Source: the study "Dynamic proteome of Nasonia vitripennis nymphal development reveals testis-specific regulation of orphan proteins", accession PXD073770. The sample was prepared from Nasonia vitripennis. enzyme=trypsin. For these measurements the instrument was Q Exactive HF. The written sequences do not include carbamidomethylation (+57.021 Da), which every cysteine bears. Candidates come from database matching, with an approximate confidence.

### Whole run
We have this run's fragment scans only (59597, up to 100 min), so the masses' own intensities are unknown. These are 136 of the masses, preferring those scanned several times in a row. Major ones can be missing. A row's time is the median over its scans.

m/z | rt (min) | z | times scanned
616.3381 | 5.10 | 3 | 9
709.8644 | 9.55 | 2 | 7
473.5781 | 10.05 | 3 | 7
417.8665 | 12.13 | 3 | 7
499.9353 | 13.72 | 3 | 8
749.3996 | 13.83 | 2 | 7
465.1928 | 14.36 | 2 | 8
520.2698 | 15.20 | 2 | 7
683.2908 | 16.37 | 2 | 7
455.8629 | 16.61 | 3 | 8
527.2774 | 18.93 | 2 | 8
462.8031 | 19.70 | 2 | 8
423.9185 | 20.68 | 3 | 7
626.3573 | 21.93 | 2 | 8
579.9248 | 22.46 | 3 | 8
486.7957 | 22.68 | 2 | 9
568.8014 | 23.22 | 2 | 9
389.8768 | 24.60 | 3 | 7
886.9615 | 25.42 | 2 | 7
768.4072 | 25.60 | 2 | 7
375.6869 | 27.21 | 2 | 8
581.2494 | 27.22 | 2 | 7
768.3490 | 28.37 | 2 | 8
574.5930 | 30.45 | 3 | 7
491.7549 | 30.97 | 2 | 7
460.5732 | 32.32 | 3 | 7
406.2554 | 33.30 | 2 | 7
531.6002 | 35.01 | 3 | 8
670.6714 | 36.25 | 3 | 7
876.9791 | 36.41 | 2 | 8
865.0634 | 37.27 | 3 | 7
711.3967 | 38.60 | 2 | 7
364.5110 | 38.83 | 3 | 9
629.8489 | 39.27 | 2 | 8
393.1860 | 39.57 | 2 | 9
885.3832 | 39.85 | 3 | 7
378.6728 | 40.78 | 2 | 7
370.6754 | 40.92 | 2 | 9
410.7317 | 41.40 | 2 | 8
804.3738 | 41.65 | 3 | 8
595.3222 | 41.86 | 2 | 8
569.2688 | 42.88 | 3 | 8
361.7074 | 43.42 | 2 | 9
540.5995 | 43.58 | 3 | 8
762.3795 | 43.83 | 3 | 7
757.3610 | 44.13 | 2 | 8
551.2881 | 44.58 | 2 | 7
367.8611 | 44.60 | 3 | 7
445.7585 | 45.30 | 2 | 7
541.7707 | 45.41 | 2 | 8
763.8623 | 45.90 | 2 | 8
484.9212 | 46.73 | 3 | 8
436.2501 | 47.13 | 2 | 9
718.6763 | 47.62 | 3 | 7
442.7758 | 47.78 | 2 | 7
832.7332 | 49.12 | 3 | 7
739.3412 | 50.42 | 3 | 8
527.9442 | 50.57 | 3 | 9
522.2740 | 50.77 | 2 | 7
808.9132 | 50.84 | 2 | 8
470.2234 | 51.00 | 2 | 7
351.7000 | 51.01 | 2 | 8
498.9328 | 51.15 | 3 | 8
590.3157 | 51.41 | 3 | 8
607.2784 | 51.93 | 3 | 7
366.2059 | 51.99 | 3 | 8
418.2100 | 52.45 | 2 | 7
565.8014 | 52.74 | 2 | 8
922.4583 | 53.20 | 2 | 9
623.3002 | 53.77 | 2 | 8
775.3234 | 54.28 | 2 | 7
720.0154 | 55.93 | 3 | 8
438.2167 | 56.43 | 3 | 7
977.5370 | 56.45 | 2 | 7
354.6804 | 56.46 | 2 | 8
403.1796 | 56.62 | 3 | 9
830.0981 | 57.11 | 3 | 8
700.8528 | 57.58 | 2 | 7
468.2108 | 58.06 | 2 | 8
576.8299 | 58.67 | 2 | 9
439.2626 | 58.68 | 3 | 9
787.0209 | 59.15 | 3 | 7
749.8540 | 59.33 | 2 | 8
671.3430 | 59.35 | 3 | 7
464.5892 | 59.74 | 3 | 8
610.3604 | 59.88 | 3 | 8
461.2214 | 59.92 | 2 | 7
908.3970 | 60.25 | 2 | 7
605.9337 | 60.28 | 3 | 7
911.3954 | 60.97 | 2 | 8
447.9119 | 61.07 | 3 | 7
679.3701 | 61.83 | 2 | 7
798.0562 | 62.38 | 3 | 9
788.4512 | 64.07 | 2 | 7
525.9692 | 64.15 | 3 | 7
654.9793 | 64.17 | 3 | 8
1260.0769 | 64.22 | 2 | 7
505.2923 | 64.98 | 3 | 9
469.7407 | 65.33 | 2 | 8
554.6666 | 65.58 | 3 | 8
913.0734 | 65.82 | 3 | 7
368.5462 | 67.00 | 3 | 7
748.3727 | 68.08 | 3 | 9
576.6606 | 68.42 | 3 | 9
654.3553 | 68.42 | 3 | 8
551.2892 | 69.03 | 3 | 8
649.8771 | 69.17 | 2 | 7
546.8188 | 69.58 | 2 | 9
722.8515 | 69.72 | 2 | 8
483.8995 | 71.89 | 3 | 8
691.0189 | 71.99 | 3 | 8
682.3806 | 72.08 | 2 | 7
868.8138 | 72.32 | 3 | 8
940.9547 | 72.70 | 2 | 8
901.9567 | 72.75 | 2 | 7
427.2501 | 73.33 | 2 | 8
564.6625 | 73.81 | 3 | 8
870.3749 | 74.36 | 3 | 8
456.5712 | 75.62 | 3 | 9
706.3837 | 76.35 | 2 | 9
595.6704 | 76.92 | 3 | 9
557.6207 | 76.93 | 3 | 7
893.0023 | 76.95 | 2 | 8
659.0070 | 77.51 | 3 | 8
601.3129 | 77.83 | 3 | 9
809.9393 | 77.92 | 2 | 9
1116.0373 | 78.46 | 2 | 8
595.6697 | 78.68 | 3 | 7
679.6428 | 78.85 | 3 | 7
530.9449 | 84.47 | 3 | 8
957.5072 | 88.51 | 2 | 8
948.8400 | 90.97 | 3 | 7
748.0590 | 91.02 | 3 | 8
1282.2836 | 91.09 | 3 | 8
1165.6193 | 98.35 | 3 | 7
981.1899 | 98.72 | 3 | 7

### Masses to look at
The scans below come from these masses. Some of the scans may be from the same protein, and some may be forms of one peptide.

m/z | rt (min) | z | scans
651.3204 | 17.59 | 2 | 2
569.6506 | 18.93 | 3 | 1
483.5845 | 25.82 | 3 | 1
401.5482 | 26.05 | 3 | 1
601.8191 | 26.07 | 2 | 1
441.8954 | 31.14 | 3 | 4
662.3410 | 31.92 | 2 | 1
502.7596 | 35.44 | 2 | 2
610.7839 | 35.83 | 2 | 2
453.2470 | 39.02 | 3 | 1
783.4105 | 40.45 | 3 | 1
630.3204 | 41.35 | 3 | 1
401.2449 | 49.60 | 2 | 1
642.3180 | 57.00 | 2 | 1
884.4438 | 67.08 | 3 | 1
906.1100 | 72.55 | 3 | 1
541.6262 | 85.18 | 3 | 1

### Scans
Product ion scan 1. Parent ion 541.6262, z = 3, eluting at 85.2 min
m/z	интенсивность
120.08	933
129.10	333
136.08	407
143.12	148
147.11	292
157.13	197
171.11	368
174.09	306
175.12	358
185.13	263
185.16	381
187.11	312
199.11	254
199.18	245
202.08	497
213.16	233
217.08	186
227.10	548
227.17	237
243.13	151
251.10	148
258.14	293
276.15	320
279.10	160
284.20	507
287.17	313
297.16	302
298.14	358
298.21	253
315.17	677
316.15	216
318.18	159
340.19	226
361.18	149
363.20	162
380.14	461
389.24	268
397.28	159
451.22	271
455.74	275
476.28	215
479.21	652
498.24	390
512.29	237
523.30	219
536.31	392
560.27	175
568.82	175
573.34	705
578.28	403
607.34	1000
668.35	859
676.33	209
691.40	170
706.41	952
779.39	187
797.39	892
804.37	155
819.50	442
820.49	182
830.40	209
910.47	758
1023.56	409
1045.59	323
Peptide call: VSEYVPEIVAFIEK - near certain
Protein: Cysteine--tRNA ligase, cytoplasmic (100117013, A0A7M7G7S0)
Annotation: Imm-F (120.08) | y1-H2O (129.10) | Imm-Y (136.08) | y1 (147.11) | b2 (187.11) | y2-H2O (258.14) | y2 (276.15) | internal IVA (284.20) | b3-H2O (298.14) | b3 (316.15) | internal VAF (318.18) | internal PEI (340.19) | internal SEY (380.14) | y3 (389.24) | a4 (451.22) | b4 (479.21) | y9 2+ (523.30) | y4 (536.31) | b5-H2O (560.27) | b5 (578.28) | y5 (607.34) | y6 (706.41) | b7 (804.37) | y7 (819.50) | y9 (1045.59)
Further peaks fit a co-eluting peptide: NSLVALLLEGIHADR, 3+, precursor 540.97. Ions: y1 (175.12) | b2 (202.08) | b3 (315.17) | y3 (361.18) | y4 (498.24) | y6 (668.35) | y7 (797.39) | y8 (910.47) | y9 (1023.56)

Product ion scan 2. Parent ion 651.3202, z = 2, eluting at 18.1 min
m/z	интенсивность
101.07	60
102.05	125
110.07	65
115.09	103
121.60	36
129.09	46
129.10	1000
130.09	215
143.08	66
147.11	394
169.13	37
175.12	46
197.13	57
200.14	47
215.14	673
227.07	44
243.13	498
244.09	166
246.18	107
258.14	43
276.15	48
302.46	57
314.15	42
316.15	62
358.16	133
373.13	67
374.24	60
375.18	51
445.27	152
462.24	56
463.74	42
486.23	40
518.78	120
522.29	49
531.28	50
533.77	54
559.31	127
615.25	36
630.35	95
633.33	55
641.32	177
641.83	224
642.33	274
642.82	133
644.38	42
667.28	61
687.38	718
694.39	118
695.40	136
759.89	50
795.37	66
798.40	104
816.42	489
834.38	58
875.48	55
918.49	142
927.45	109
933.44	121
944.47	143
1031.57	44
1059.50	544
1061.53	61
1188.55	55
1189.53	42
Peptide call: LEDQEGANAQVK - near certain
Protein: Cysteine--tRNA ligase, cytoplasmic (100117013, A0A7M7G7S0)
Annotation: Imm-Q (101.07) | Imm-E (102.05) | y1-H2O (129.10) | y1-NH3 (130.09) | y1 (147.11) | a2 (215.14) | b2 (243.13) | internal DQ (244.09) | y2 (246.18) | internal NAQ (314.15) | b3 (358.16) | internal EDQ (373.13) | y3 (374.24) | y4 (445.27) | y9-H2O 2+ (463.74) | b4 (486.23) | y5 (559.31) | b5 (615.25) | y6 (630.35) | y7 (687.38) | y8-H2O (798.40) | y8 (816.42) | y9-NH3 (927.45) | y9 (944.47) | y10 (1059.50) | y11 (1188.55)

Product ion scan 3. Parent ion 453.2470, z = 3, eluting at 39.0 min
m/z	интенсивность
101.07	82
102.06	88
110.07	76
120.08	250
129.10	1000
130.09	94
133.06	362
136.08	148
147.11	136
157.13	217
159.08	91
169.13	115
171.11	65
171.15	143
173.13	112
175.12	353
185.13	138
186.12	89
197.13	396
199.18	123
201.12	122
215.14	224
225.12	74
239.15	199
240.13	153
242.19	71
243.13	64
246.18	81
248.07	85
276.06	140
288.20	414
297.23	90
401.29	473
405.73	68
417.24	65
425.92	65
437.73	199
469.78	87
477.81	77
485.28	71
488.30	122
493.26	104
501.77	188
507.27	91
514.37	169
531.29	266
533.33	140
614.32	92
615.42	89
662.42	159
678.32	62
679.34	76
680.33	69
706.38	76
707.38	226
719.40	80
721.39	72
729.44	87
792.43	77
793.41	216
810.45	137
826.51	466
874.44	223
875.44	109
Peptide call: DCQKPNTLLLR - near certain
Protein: Cysteine--tRNA ligase, cytoplasmic (100117013, A0A7M7G7S0)
Annotation: Imm-Q (101.07) | y1 (175.12) | a2 (248.07) | b2 (276.06) | y2 (288.20) | y3 (401.29) | y8 2+ (477.81) | y4 (514.37) | y9-NH3 2+ (533.33) | y5 (615.42) | y7 (826.51)
Further peaks fit a co-eluting peptide: ELIKPVM[Oxidation]NELR, 3+, precursor 453.25. Ions: b2 (243.13) | y3 (417.24) | y4 (531.29) | y5 (678.32) | y7 (874.44)

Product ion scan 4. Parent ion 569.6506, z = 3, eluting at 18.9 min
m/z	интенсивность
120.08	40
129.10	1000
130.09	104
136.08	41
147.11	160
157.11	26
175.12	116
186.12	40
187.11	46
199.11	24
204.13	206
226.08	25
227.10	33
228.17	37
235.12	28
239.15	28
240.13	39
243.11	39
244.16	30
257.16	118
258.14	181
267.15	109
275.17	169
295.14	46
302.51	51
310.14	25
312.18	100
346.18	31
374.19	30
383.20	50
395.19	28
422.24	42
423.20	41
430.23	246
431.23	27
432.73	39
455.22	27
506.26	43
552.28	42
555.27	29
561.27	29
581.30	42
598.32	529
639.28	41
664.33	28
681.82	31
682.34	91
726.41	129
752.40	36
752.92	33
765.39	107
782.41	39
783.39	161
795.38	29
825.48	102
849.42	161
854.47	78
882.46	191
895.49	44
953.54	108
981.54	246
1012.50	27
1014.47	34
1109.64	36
Peptide call: RPTPETTVVKPAPEGK - near certain
Protein: Uncharacterized protein (A0A7M7IZJ9)
Annotation: y1-H2O (129.10) | y1-NH3 (130.09) | y1 (147.11) | y2-H2O (186.12) | y2-NH3 (187.11) | internal PT (199.11) | y2 (204.13) | internal PE (227.10) | internal VK (228.17) | b7-H2O 2+ (383.20) | internal PAPE (395.19) | y4 (430.23) | b8-H2O 2+ (432.73) | b5 (581.30) | y6 (598.32) | y7 (726.41) | b14 2+ (752.40) | b7-H2O (765.39) | b7 (783.39) | y8 (825.48) | a8 (854.47) | b8 (882.46) | a9 (953.54) | b9 (981.54) | b10 (1109.64)

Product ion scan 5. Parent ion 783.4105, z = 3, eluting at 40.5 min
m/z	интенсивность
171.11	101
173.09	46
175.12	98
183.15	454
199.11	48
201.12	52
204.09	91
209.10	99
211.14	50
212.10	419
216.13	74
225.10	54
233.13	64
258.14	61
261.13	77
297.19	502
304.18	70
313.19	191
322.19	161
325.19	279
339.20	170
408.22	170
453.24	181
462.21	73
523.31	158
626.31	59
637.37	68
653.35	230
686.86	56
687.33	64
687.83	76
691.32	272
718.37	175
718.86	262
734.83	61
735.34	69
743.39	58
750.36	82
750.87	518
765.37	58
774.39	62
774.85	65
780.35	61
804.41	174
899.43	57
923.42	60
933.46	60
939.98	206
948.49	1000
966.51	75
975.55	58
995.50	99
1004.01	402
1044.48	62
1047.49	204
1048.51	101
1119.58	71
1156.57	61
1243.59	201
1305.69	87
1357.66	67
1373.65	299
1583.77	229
Peptide call: GGPIQPSKPLPTQNEITQGEEK - very likely
Protein: Proteasome activator complex subunit 4 (A0A7M7IML0)
Annotation: internal PT-CO (171.11) | internal PI-CO (183.15) | internal PT (199.11) | internal PI (211.14) | b3 (212.10) | internal SK (216.13) | y2-H2O (258.14) | a4 (297.19) | internal PSK (313.19) | b4 (325.19) | internal PIQ (339.20) | b5 (453.24) | y4 (462.21) | y12 2+ (687.33) | y12 2+ iso1 (687.83) | y6 (691.32) | y7 (804.41) | y8 (933.46) | y17-NH3 2+ (939.98) | y17 2+ (948.49) | b10 (975.55) | y18-NH3 2+ (1004.01) | y9 (1047.49) | y12 (1373.65) | y14 (1583.77)

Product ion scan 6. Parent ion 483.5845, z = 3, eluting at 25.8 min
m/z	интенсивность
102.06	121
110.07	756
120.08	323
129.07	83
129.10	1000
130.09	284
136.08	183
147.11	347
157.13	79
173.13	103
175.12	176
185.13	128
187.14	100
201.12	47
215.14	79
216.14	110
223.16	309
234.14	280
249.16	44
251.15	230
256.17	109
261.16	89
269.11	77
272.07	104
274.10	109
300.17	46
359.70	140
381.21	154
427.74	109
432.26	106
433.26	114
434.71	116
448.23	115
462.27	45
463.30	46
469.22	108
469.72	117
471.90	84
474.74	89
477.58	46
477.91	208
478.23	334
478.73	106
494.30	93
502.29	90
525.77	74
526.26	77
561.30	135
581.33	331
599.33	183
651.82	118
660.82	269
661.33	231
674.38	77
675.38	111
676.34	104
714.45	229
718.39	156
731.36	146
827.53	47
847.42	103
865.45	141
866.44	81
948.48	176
Peptide call: KGDTVTEHSIFSK - near certain
Protein: Cysteine--tRNA ligase, cytoplasmic (100117013, A0A7M7G7S0)
Annotation: Imm-E (102.06) | Imm-H (110.07) | Imm-F (120.08) | y1-H2O (129.10) | y1-NH3 (130.09) | y1 (147.11) | internal TV-CO (173.13) | internal TV (201.12) | y2-H2O (216.14) | y2 (234.14) | internal GDT (274.10) | y6 2+ (359.70) | y3 (381.21) | b8 2+ (434.71) | b9-H2O 2+ (469.22) | b9-NH3 2+ (469.72) | y8 2+ (474.74) | precursor-H2O 3+ (477.58) | precursor-NH3 3+ (477.91) | b9 2+ (478.23) | y4 (494.30) | b10-H2O 2+ (525.77) | b10-NH3 2+ (526.26) | y5 (581.33) | b12 2+ (651.82) | y12 2+ (660.82) | y6 (718.39) | b7 (731.36) | y7 (847.42) | y8 (948.48)

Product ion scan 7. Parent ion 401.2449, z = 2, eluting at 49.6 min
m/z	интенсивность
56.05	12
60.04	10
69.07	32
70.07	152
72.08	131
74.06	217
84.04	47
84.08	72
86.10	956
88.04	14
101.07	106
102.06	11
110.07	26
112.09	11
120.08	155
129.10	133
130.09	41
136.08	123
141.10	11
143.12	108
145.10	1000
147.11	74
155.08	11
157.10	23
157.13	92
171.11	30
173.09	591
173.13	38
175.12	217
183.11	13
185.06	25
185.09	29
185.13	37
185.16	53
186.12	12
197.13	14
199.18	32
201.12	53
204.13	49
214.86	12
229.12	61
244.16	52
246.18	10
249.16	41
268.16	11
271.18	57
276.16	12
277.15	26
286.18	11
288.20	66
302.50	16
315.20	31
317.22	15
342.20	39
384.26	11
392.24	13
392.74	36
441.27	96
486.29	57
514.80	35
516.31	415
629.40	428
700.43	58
Peptide call: TALDIIR - near certain
Protein: Cysteine--tRNA ligase, cytoplasmic (100117013, A0A7M7G7S0)
Annotation: a1 (74.06) | Imm-L/I (86.10) | Imm-D (88.04) | Imm-R-NH3 (112.09) | a2 (145.10) | b2-H2O (155.08) | internal AL-CO (157.13) | b2 (173.09) | y1 (175.12) | internal AL (185.13) | internal LD-CO (201.12) | internal LD (229.12) | b3-H2O (268.16) | y2-NH3 (271.18) | b3 (286.18) | y2 (288.20) | y5 2+ (315.20) | y6-NH3 2+ (342.20) | y3-NH3 (384.26) | precursor-H2O 2+ (392.24) | y4 (516.31) | y5 (629.40) | y6 (700.43)

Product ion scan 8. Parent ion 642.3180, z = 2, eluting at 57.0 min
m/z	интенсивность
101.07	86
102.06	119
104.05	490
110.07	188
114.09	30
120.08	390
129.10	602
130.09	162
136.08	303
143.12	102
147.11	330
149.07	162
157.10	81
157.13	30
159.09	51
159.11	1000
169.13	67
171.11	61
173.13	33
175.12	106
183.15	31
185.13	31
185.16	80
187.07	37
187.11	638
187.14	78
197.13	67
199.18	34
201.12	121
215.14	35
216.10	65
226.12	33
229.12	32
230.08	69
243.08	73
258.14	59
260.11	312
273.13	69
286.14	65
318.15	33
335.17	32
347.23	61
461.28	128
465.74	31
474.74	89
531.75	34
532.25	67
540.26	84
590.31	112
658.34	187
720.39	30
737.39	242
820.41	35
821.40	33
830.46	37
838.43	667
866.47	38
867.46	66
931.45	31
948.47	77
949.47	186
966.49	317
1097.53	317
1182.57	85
Peptide call: SVMQTFENTVK - near certain
Protein: Cysteine--tRNA ligase, cytoplasmic (100117013, A0A7M7G7S0)
Annotation: Imm-Q (101.07) | Imm-E (102.06) | Imm-M (104.05) | Imm-F (120.08) | y1-H2O (129.10) | y1-NH3 (130.09) | y1 (147.11) | a2 (159.11) | internal TV-CO (173.13) | b2 (187.11) | internal TV (201.12) | internal NT (216.10) | internal MQ (260.11) | b3 (318.15) | y3 (347.23) | y4 (461.28) | y8-H2O 2+ (474.74) | y9-H2O 2+ (540.26) | y5 (590.31) | y6 (737.39) | y7-H2O (820.41) | y7-NH3 (821.40) | y7 (838.43) | y8-H2O (948.47) | y8-NH3 (949.47) | y8 (966.49) | y9 (1097.53)

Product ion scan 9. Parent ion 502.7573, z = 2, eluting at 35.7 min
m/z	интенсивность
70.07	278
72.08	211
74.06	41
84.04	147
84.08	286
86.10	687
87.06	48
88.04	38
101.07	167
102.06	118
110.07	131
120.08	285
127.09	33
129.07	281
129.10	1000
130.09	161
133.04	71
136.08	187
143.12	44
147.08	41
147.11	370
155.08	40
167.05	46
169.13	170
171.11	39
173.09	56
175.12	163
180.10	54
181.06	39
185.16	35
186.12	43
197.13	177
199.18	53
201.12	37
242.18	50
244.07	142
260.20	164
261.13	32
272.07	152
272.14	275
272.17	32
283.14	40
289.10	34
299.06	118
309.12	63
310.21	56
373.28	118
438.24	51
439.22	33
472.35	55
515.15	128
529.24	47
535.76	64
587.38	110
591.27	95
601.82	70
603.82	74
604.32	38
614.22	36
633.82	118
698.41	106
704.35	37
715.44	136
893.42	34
Peptide call: ECQDVLLK - near certain
Protein: Cysteine--tRNA ligase, cytoplasmic (100117013, A0A7M7G7S0)
Annotation: Imm-V (72.08) | Imm-E-H2O (84.04) | Imm-K-NH3 (84.08) | Imm-L/I (86.10) | Imm-D (88.04) | Imm-Q (101.07) | a1 (102.06) | y1-H2O (129.10) | y1-NH3 (130.09) | Imm-C(cam) (133.04) | y1 (147.11) | y2-H2O (242.18) | y2 (260.20) | b2-H2O (272.07) | y3 (373.28) | y7 2+ (438.24) | y4 (472.35) | b4-H2O (515.15) | y5 (587.38) | b5-H2O (614.22) | y6-NH3 (698.41) | y6 (715.44)

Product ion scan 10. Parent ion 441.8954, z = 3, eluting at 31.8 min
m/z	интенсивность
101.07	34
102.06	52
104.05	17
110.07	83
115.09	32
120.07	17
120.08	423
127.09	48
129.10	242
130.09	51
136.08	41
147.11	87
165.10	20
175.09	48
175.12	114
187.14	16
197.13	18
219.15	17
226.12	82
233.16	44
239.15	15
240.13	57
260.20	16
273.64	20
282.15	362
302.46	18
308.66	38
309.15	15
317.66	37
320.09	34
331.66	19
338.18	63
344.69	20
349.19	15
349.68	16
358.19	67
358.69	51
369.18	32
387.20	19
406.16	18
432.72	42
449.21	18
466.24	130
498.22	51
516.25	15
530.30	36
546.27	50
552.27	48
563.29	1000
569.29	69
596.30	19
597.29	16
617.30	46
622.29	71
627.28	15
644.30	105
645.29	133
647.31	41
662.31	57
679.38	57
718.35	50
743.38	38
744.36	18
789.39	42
Peptide call: QKEEFVPQYR - near certain
Protein: Cysteine--tRNA ligase, cytoplasmic (100117013, A0A7M7G7S0)
Annotation: a1 (101.07) | Imm-E (102.06) | b2-H2O 2+ (120.08) | Imm-Y (136.08) | y1 (175.12) | internal VP (197.13) | internal PQ (226.12) | b2-H2O (239.15) | b2-NH3 (240.13) | y4-NH3 2+ (273.64) | y4 2+ (282.15) | b5 2+ (331.66) | y2 (338.18) | b3-NH3 (369.18) | internal EEF (406.16) | y3-NH3 (449.21) | y3 (466.24) | b4-NH3 (498.22) | y4-NH3 (546.27) | y4 (563.29) | b5-H2O (644.30) | b5-NH3 (645.29) | b5 (662.31) | b6-H2O (743.38) | b6-NH3 (744.36)

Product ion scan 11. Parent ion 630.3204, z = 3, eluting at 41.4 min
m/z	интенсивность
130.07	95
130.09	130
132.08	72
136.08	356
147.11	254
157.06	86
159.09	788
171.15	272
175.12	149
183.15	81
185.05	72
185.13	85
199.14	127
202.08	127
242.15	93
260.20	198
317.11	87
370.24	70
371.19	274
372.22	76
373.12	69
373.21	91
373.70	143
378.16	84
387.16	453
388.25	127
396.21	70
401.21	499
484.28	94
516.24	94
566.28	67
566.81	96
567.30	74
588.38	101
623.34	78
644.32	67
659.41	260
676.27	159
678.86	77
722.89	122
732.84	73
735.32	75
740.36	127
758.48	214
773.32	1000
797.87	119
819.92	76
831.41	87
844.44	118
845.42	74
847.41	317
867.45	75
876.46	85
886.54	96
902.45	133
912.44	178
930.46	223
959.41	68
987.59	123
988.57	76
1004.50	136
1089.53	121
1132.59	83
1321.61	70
Peptide call: SNN[Deamidated]QAQIKECQDVLLK - very likely
Protein: Cysteine--tRNA ligase, cytoplasmic (100117013, A0A7M7G7S0)
Annotation: y1-NH3 (130.09) | y1 (147.11) | b2-NH3 (185.05) | b2 (202.08) | y2 (260.20) | b3 (317.11) | y9 2+ (566.81) | y10 2+ (623.34) | y11-NH3 2+ (678.86) | y12 2+ (722.89) | y14 2+ (844.44) | y8 (1004.50) | y9 (1132.59)

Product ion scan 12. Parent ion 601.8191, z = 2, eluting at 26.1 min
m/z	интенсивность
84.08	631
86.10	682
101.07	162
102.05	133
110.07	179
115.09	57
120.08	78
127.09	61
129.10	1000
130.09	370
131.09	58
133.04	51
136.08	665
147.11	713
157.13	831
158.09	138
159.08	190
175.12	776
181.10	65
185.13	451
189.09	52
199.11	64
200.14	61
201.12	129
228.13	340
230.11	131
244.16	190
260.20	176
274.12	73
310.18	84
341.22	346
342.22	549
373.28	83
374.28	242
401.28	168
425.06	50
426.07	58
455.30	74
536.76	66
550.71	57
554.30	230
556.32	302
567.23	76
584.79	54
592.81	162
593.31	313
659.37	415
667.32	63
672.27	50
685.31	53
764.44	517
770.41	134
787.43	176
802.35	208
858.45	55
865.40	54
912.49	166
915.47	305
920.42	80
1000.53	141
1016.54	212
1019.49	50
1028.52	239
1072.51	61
Peptide call: LCNREELLR - very likely
Protein: Cysteine--tRNA ligase, cytoplasmic (100117013, A0A7M7G7S0)
Annotation: Imm-L/I (86.10) | Imm-E (102.05) | Imm-C(cam) (133.04) | y1-NH3 (158.09) | y1 (175.12) | b2 (274.12) | y3 (401.28) | y8-NH3 2+ (536.76) | precursor-H2O 2+ (592.81) | precursor-NH3 2+ (593.31) | y5 (659.37) | b6 (802.35) | y7-NH3 (912.49) | a8 (1000.53) | b8 (1028.52) | y8-NH3 (1072.51)

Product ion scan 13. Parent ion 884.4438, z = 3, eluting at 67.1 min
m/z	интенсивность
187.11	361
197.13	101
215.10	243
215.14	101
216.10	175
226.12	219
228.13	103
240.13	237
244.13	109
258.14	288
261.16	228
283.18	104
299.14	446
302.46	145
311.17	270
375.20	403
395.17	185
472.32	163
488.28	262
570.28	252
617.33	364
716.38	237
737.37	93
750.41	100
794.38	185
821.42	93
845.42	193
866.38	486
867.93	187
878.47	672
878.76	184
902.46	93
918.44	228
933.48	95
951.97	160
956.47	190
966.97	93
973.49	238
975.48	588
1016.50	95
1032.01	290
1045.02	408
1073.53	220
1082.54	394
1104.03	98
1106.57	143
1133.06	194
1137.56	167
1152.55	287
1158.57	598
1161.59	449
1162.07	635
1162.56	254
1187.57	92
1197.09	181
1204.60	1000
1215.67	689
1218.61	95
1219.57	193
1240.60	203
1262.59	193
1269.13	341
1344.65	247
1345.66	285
Peptide call: IGSAGTTINTFDKWGQQEVELNNK isolated at M+1 - near certain
Protein: Cysteine--tRNA ligase, cytoplasmic (100117013, A0A7M7G7S0)
Annotation: internal TI-H2O (197.13) | internal TI (215.14) | internal NT (216.10) | internal IN (228.13) | b3-H2O (240.13) | y2-NH3 (244.13) | b3 (258.14) | y2 (261.16) | b4-H2O (311.17) | y3 (375.20) | y4 (488.28) | b7-H2O (570.28) | y5 (617.33) | y6 (716.38) | y13 2+ (794.38) | y7 (845.42) | y14 2+ (867.93) | y15 2+ (918.44) | y8-NH3 (956.47) | y16-NH3 2+ (966.97) | y8 (973.49) | y16 2+ (975.48) | y17 2+ (1032.01) | y18-H2O 2+ (1073.53) | y18 2+ (1082.54) | y19 2+ (1133.06) | y20-H2O 2+ (1152.55) | y10 (1158.57) | y20 2+ (1161.59) | y21 2+ (1197.09) | y22 2+ (1240.60) | y23 2+ (1269.13) | y11 (1344.65) | y11 iso1 (1345.66)

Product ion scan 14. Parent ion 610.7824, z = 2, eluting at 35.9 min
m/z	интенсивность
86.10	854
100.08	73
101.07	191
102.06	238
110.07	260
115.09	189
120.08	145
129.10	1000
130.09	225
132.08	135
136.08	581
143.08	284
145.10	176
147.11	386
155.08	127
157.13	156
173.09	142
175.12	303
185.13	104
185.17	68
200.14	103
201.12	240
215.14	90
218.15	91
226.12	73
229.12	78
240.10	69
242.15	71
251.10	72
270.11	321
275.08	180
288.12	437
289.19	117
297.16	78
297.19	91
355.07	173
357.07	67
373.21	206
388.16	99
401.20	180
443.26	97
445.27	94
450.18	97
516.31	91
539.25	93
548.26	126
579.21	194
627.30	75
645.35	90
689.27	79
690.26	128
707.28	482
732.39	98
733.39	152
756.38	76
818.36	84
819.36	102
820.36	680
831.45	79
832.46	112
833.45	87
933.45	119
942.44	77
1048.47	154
Peptide call: ATDILQECDR - near certain
Protein: Cysteine--tRNA ligase, cytoplasmic (100117013, A0A7M7G7S0)
Annotation: Imm-L/I (86.10) | Imm-Q (101.07) | Imm-E (102.06) | a2 (145.10) | b2-H2O (155.08) | b2 (173.09) | y1 (175.12) | b3-H2O (270.11) | b3 (288.12) | a4 (373.21) | b4 (401.20) | y3 (450.18) | y4 (579.21) | y5-H2O (689.27) | y5-NH3 (690.26) | y5 (707.28) | y6 (820.36) | y7 (933.45) | y8 (1048.47)

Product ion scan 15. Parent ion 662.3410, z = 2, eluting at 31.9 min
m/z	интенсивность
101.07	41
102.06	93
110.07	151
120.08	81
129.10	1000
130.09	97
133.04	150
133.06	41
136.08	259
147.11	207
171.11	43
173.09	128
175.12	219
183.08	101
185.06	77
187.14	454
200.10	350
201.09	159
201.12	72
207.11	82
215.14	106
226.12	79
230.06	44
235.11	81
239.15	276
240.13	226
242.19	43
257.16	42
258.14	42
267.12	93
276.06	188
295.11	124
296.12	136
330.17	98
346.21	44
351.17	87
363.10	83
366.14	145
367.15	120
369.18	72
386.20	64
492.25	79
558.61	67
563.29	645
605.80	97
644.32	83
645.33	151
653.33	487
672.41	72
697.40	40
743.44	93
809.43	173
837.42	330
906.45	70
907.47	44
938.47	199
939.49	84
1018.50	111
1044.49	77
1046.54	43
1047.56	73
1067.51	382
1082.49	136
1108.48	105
Peptide call: QKEEFVPQYR - near certain
Protein: Cysteine--tRNA ligase, cytoplasmic (100117013, A0A7M7G7S0)
Annotation: a1 (101.07) | Imm-E (102.06) | Imm-F (120.08) | Imm-Y (136.08) | y1 (175.12) | b2-H2O (239.15) | b2-NH3 (240.13) | b2 (257.16) | b3-NH3 (369.18) | b3 (386.20) | y4 (563.29) | precursor-H2O 2+ (653.33) | y6 (809.43) | y7 (938.47) | y8 (1067.51)

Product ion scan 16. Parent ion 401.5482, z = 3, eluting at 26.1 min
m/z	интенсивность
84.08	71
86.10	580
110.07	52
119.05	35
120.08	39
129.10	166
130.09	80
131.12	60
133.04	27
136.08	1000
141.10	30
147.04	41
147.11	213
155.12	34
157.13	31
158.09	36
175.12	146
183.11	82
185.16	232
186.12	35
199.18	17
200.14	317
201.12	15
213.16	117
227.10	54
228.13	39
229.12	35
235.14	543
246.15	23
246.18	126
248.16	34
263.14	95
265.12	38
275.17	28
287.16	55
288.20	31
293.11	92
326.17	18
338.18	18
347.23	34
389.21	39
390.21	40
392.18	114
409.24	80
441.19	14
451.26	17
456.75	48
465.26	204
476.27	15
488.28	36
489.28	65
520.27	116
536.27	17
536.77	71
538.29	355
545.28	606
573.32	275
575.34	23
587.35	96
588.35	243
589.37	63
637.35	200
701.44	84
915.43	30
Peptide call: LCNREELLR - near certain
Protein: Cysteine--tRNA ligase, cytoplasmic (100117013, A0A7M7G7S0)
Annotation: Imm-L/I (86.10) | Imm-C(cam) (133.04) | y1-NH3 (158.09) | y1 (175.12) | y2 (288.20) | y7-NH3 2+ (456.75) | y7 2+ (465.26) | y8-H2O 2+ (536.27) | y8-NH3 2+ (536.77) | y8 2+ (545.28) | b7 (915.43)

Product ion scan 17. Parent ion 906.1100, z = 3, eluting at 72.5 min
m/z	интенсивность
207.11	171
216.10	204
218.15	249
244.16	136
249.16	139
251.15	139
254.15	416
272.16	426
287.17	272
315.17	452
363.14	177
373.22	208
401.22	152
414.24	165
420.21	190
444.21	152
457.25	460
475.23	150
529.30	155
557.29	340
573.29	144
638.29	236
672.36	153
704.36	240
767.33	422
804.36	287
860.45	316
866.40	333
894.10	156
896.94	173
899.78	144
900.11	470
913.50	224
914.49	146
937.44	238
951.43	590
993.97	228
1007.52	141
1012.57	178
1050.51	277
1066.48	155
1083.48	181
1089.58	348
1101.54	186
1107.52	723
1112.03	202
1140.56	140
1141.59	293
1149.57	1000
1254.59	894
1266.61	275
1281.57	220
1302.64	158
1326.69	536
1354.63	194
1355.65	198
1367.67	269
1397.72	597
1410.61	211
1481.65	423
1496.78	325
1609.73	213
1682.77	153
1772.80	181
Peptide call: QNHLYENYLAENHSLDQILSDAK isolated at M+1 - toss-up
Protein: Cysteine--tRNA ligase, cytoplasmic (100117013, A0A7M7G7S0), if the peptide is right
Annotation: y2 (218.15) | y3-H2O (315.17) | b3-NH3 (363.14) | y4 (420.21) | precursor-H2O 3+ (899.78) | precursor-NH3 3+ (900.11) | b18-NH3 2+ (1083.48) | y10 (1089.58) | y19 2+ (1112.03) | b13-NH3 (1609.73)

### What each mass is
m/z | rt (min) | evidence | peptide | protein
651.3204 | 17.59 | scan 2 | LEDQEGANAQVK | Cysteine--tRNA ligase, cytoplasmic (A0A7M7G7S0)
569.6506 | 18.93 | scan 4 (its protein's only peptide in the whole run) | RPTPETTVVKPAPEGK | Uncharacterized protein (A0A7M7IZJ9) (rests on one peptide)
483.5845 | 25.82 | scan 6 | KGDTVTEHSIFSK | Cysteine--tRNA ligase, cytoplasmic (A0A7M7G7S0)
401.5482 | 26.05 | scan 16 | LCNREELLR | Cysteine--tRNA ligase, cytoplasmic (A0A7M7G7S0)
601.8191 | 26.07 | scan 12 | LCNREELLR | Cysteine--tRNA ligase, cytoplasmic (A0A7M7G7S0)
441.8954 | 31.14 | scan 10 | QKEEFVPQYR | Cysteine--tRNA ligase, cytoplasmic (A0A7M7G7S0)
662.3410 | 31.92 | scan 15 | QKEEFVPQYR | Cysteine--tRNA ligase, cytoplasmic (A0A7M7G7S0)
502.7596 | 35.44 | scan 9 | ECQDVLLK | Cysteine--tRNA ligase, cytoplasmic (A0A7M7G7S0)
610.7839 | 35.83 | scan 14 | ATDILQECDR | Cysteine--tRNA ligase, cytoplasmic (A0A7M7G7S0)
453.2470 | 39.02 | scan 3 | DCQKPNTLLLR | Cysteine--tRNA ligase, cytoplasmic (A0A7M7G7S0)
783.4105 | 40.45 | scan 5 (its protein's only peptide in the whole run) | GGPIQPSKPLPTQNEITQGEEK | Proteasome activator complex subunit 4 (A0A7M7IML0) (rests on one peptide)
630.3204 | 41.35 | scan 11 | SNN[Deamidated]QAQIKECQDVLLK | Cysteine--tRNA ligase, cytoplasmic (A0A7M7G7S0)
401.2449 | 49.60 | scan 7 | TALDIIR | Cysteine--tRNA ligase, cytoplasmic (A0A7M7G7S0)
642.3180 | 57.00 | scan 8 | SVMQTFENTVK | Cysteine--tRNA ligase, cytoplasmic (A0A7M7G7S0)
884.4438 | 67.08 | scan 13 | IGSAGTTINTFDKWGQQEVELNNK isolated at M+1 | Cysteine--tRNA ligase, cytoplasmic (A0A7M7G7S0)
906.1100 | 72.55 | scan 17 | QNHLYENYLAENHSLDQILSDAK isolated at M+1 (only a guess) | Cysteine--tRNA ligase, cytoplasmic (A0A7M7G7S0), if the peptide is right
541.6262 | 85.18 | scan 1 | VSEYVPEIVAFIEK | Cysteine--tRNA ligase, cytoplasmic (A0A7M7G7S0)

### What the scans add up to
- Scans 1, 2, 3, 6, 7, 8, 9, 10, 11, 12, 13, 14, 15 and 16: 12 peptides of Cysteine--tRNA ligase, cytoplasmic (100117013, A0A7M7G7S0). These scans cover residues 29-38, 122-132, 163-178, 192-204, 231-244, 463-486, 506-512, 524-534, 596-605 and 618-638 of its 735 residues. Scan 17 may belong here too.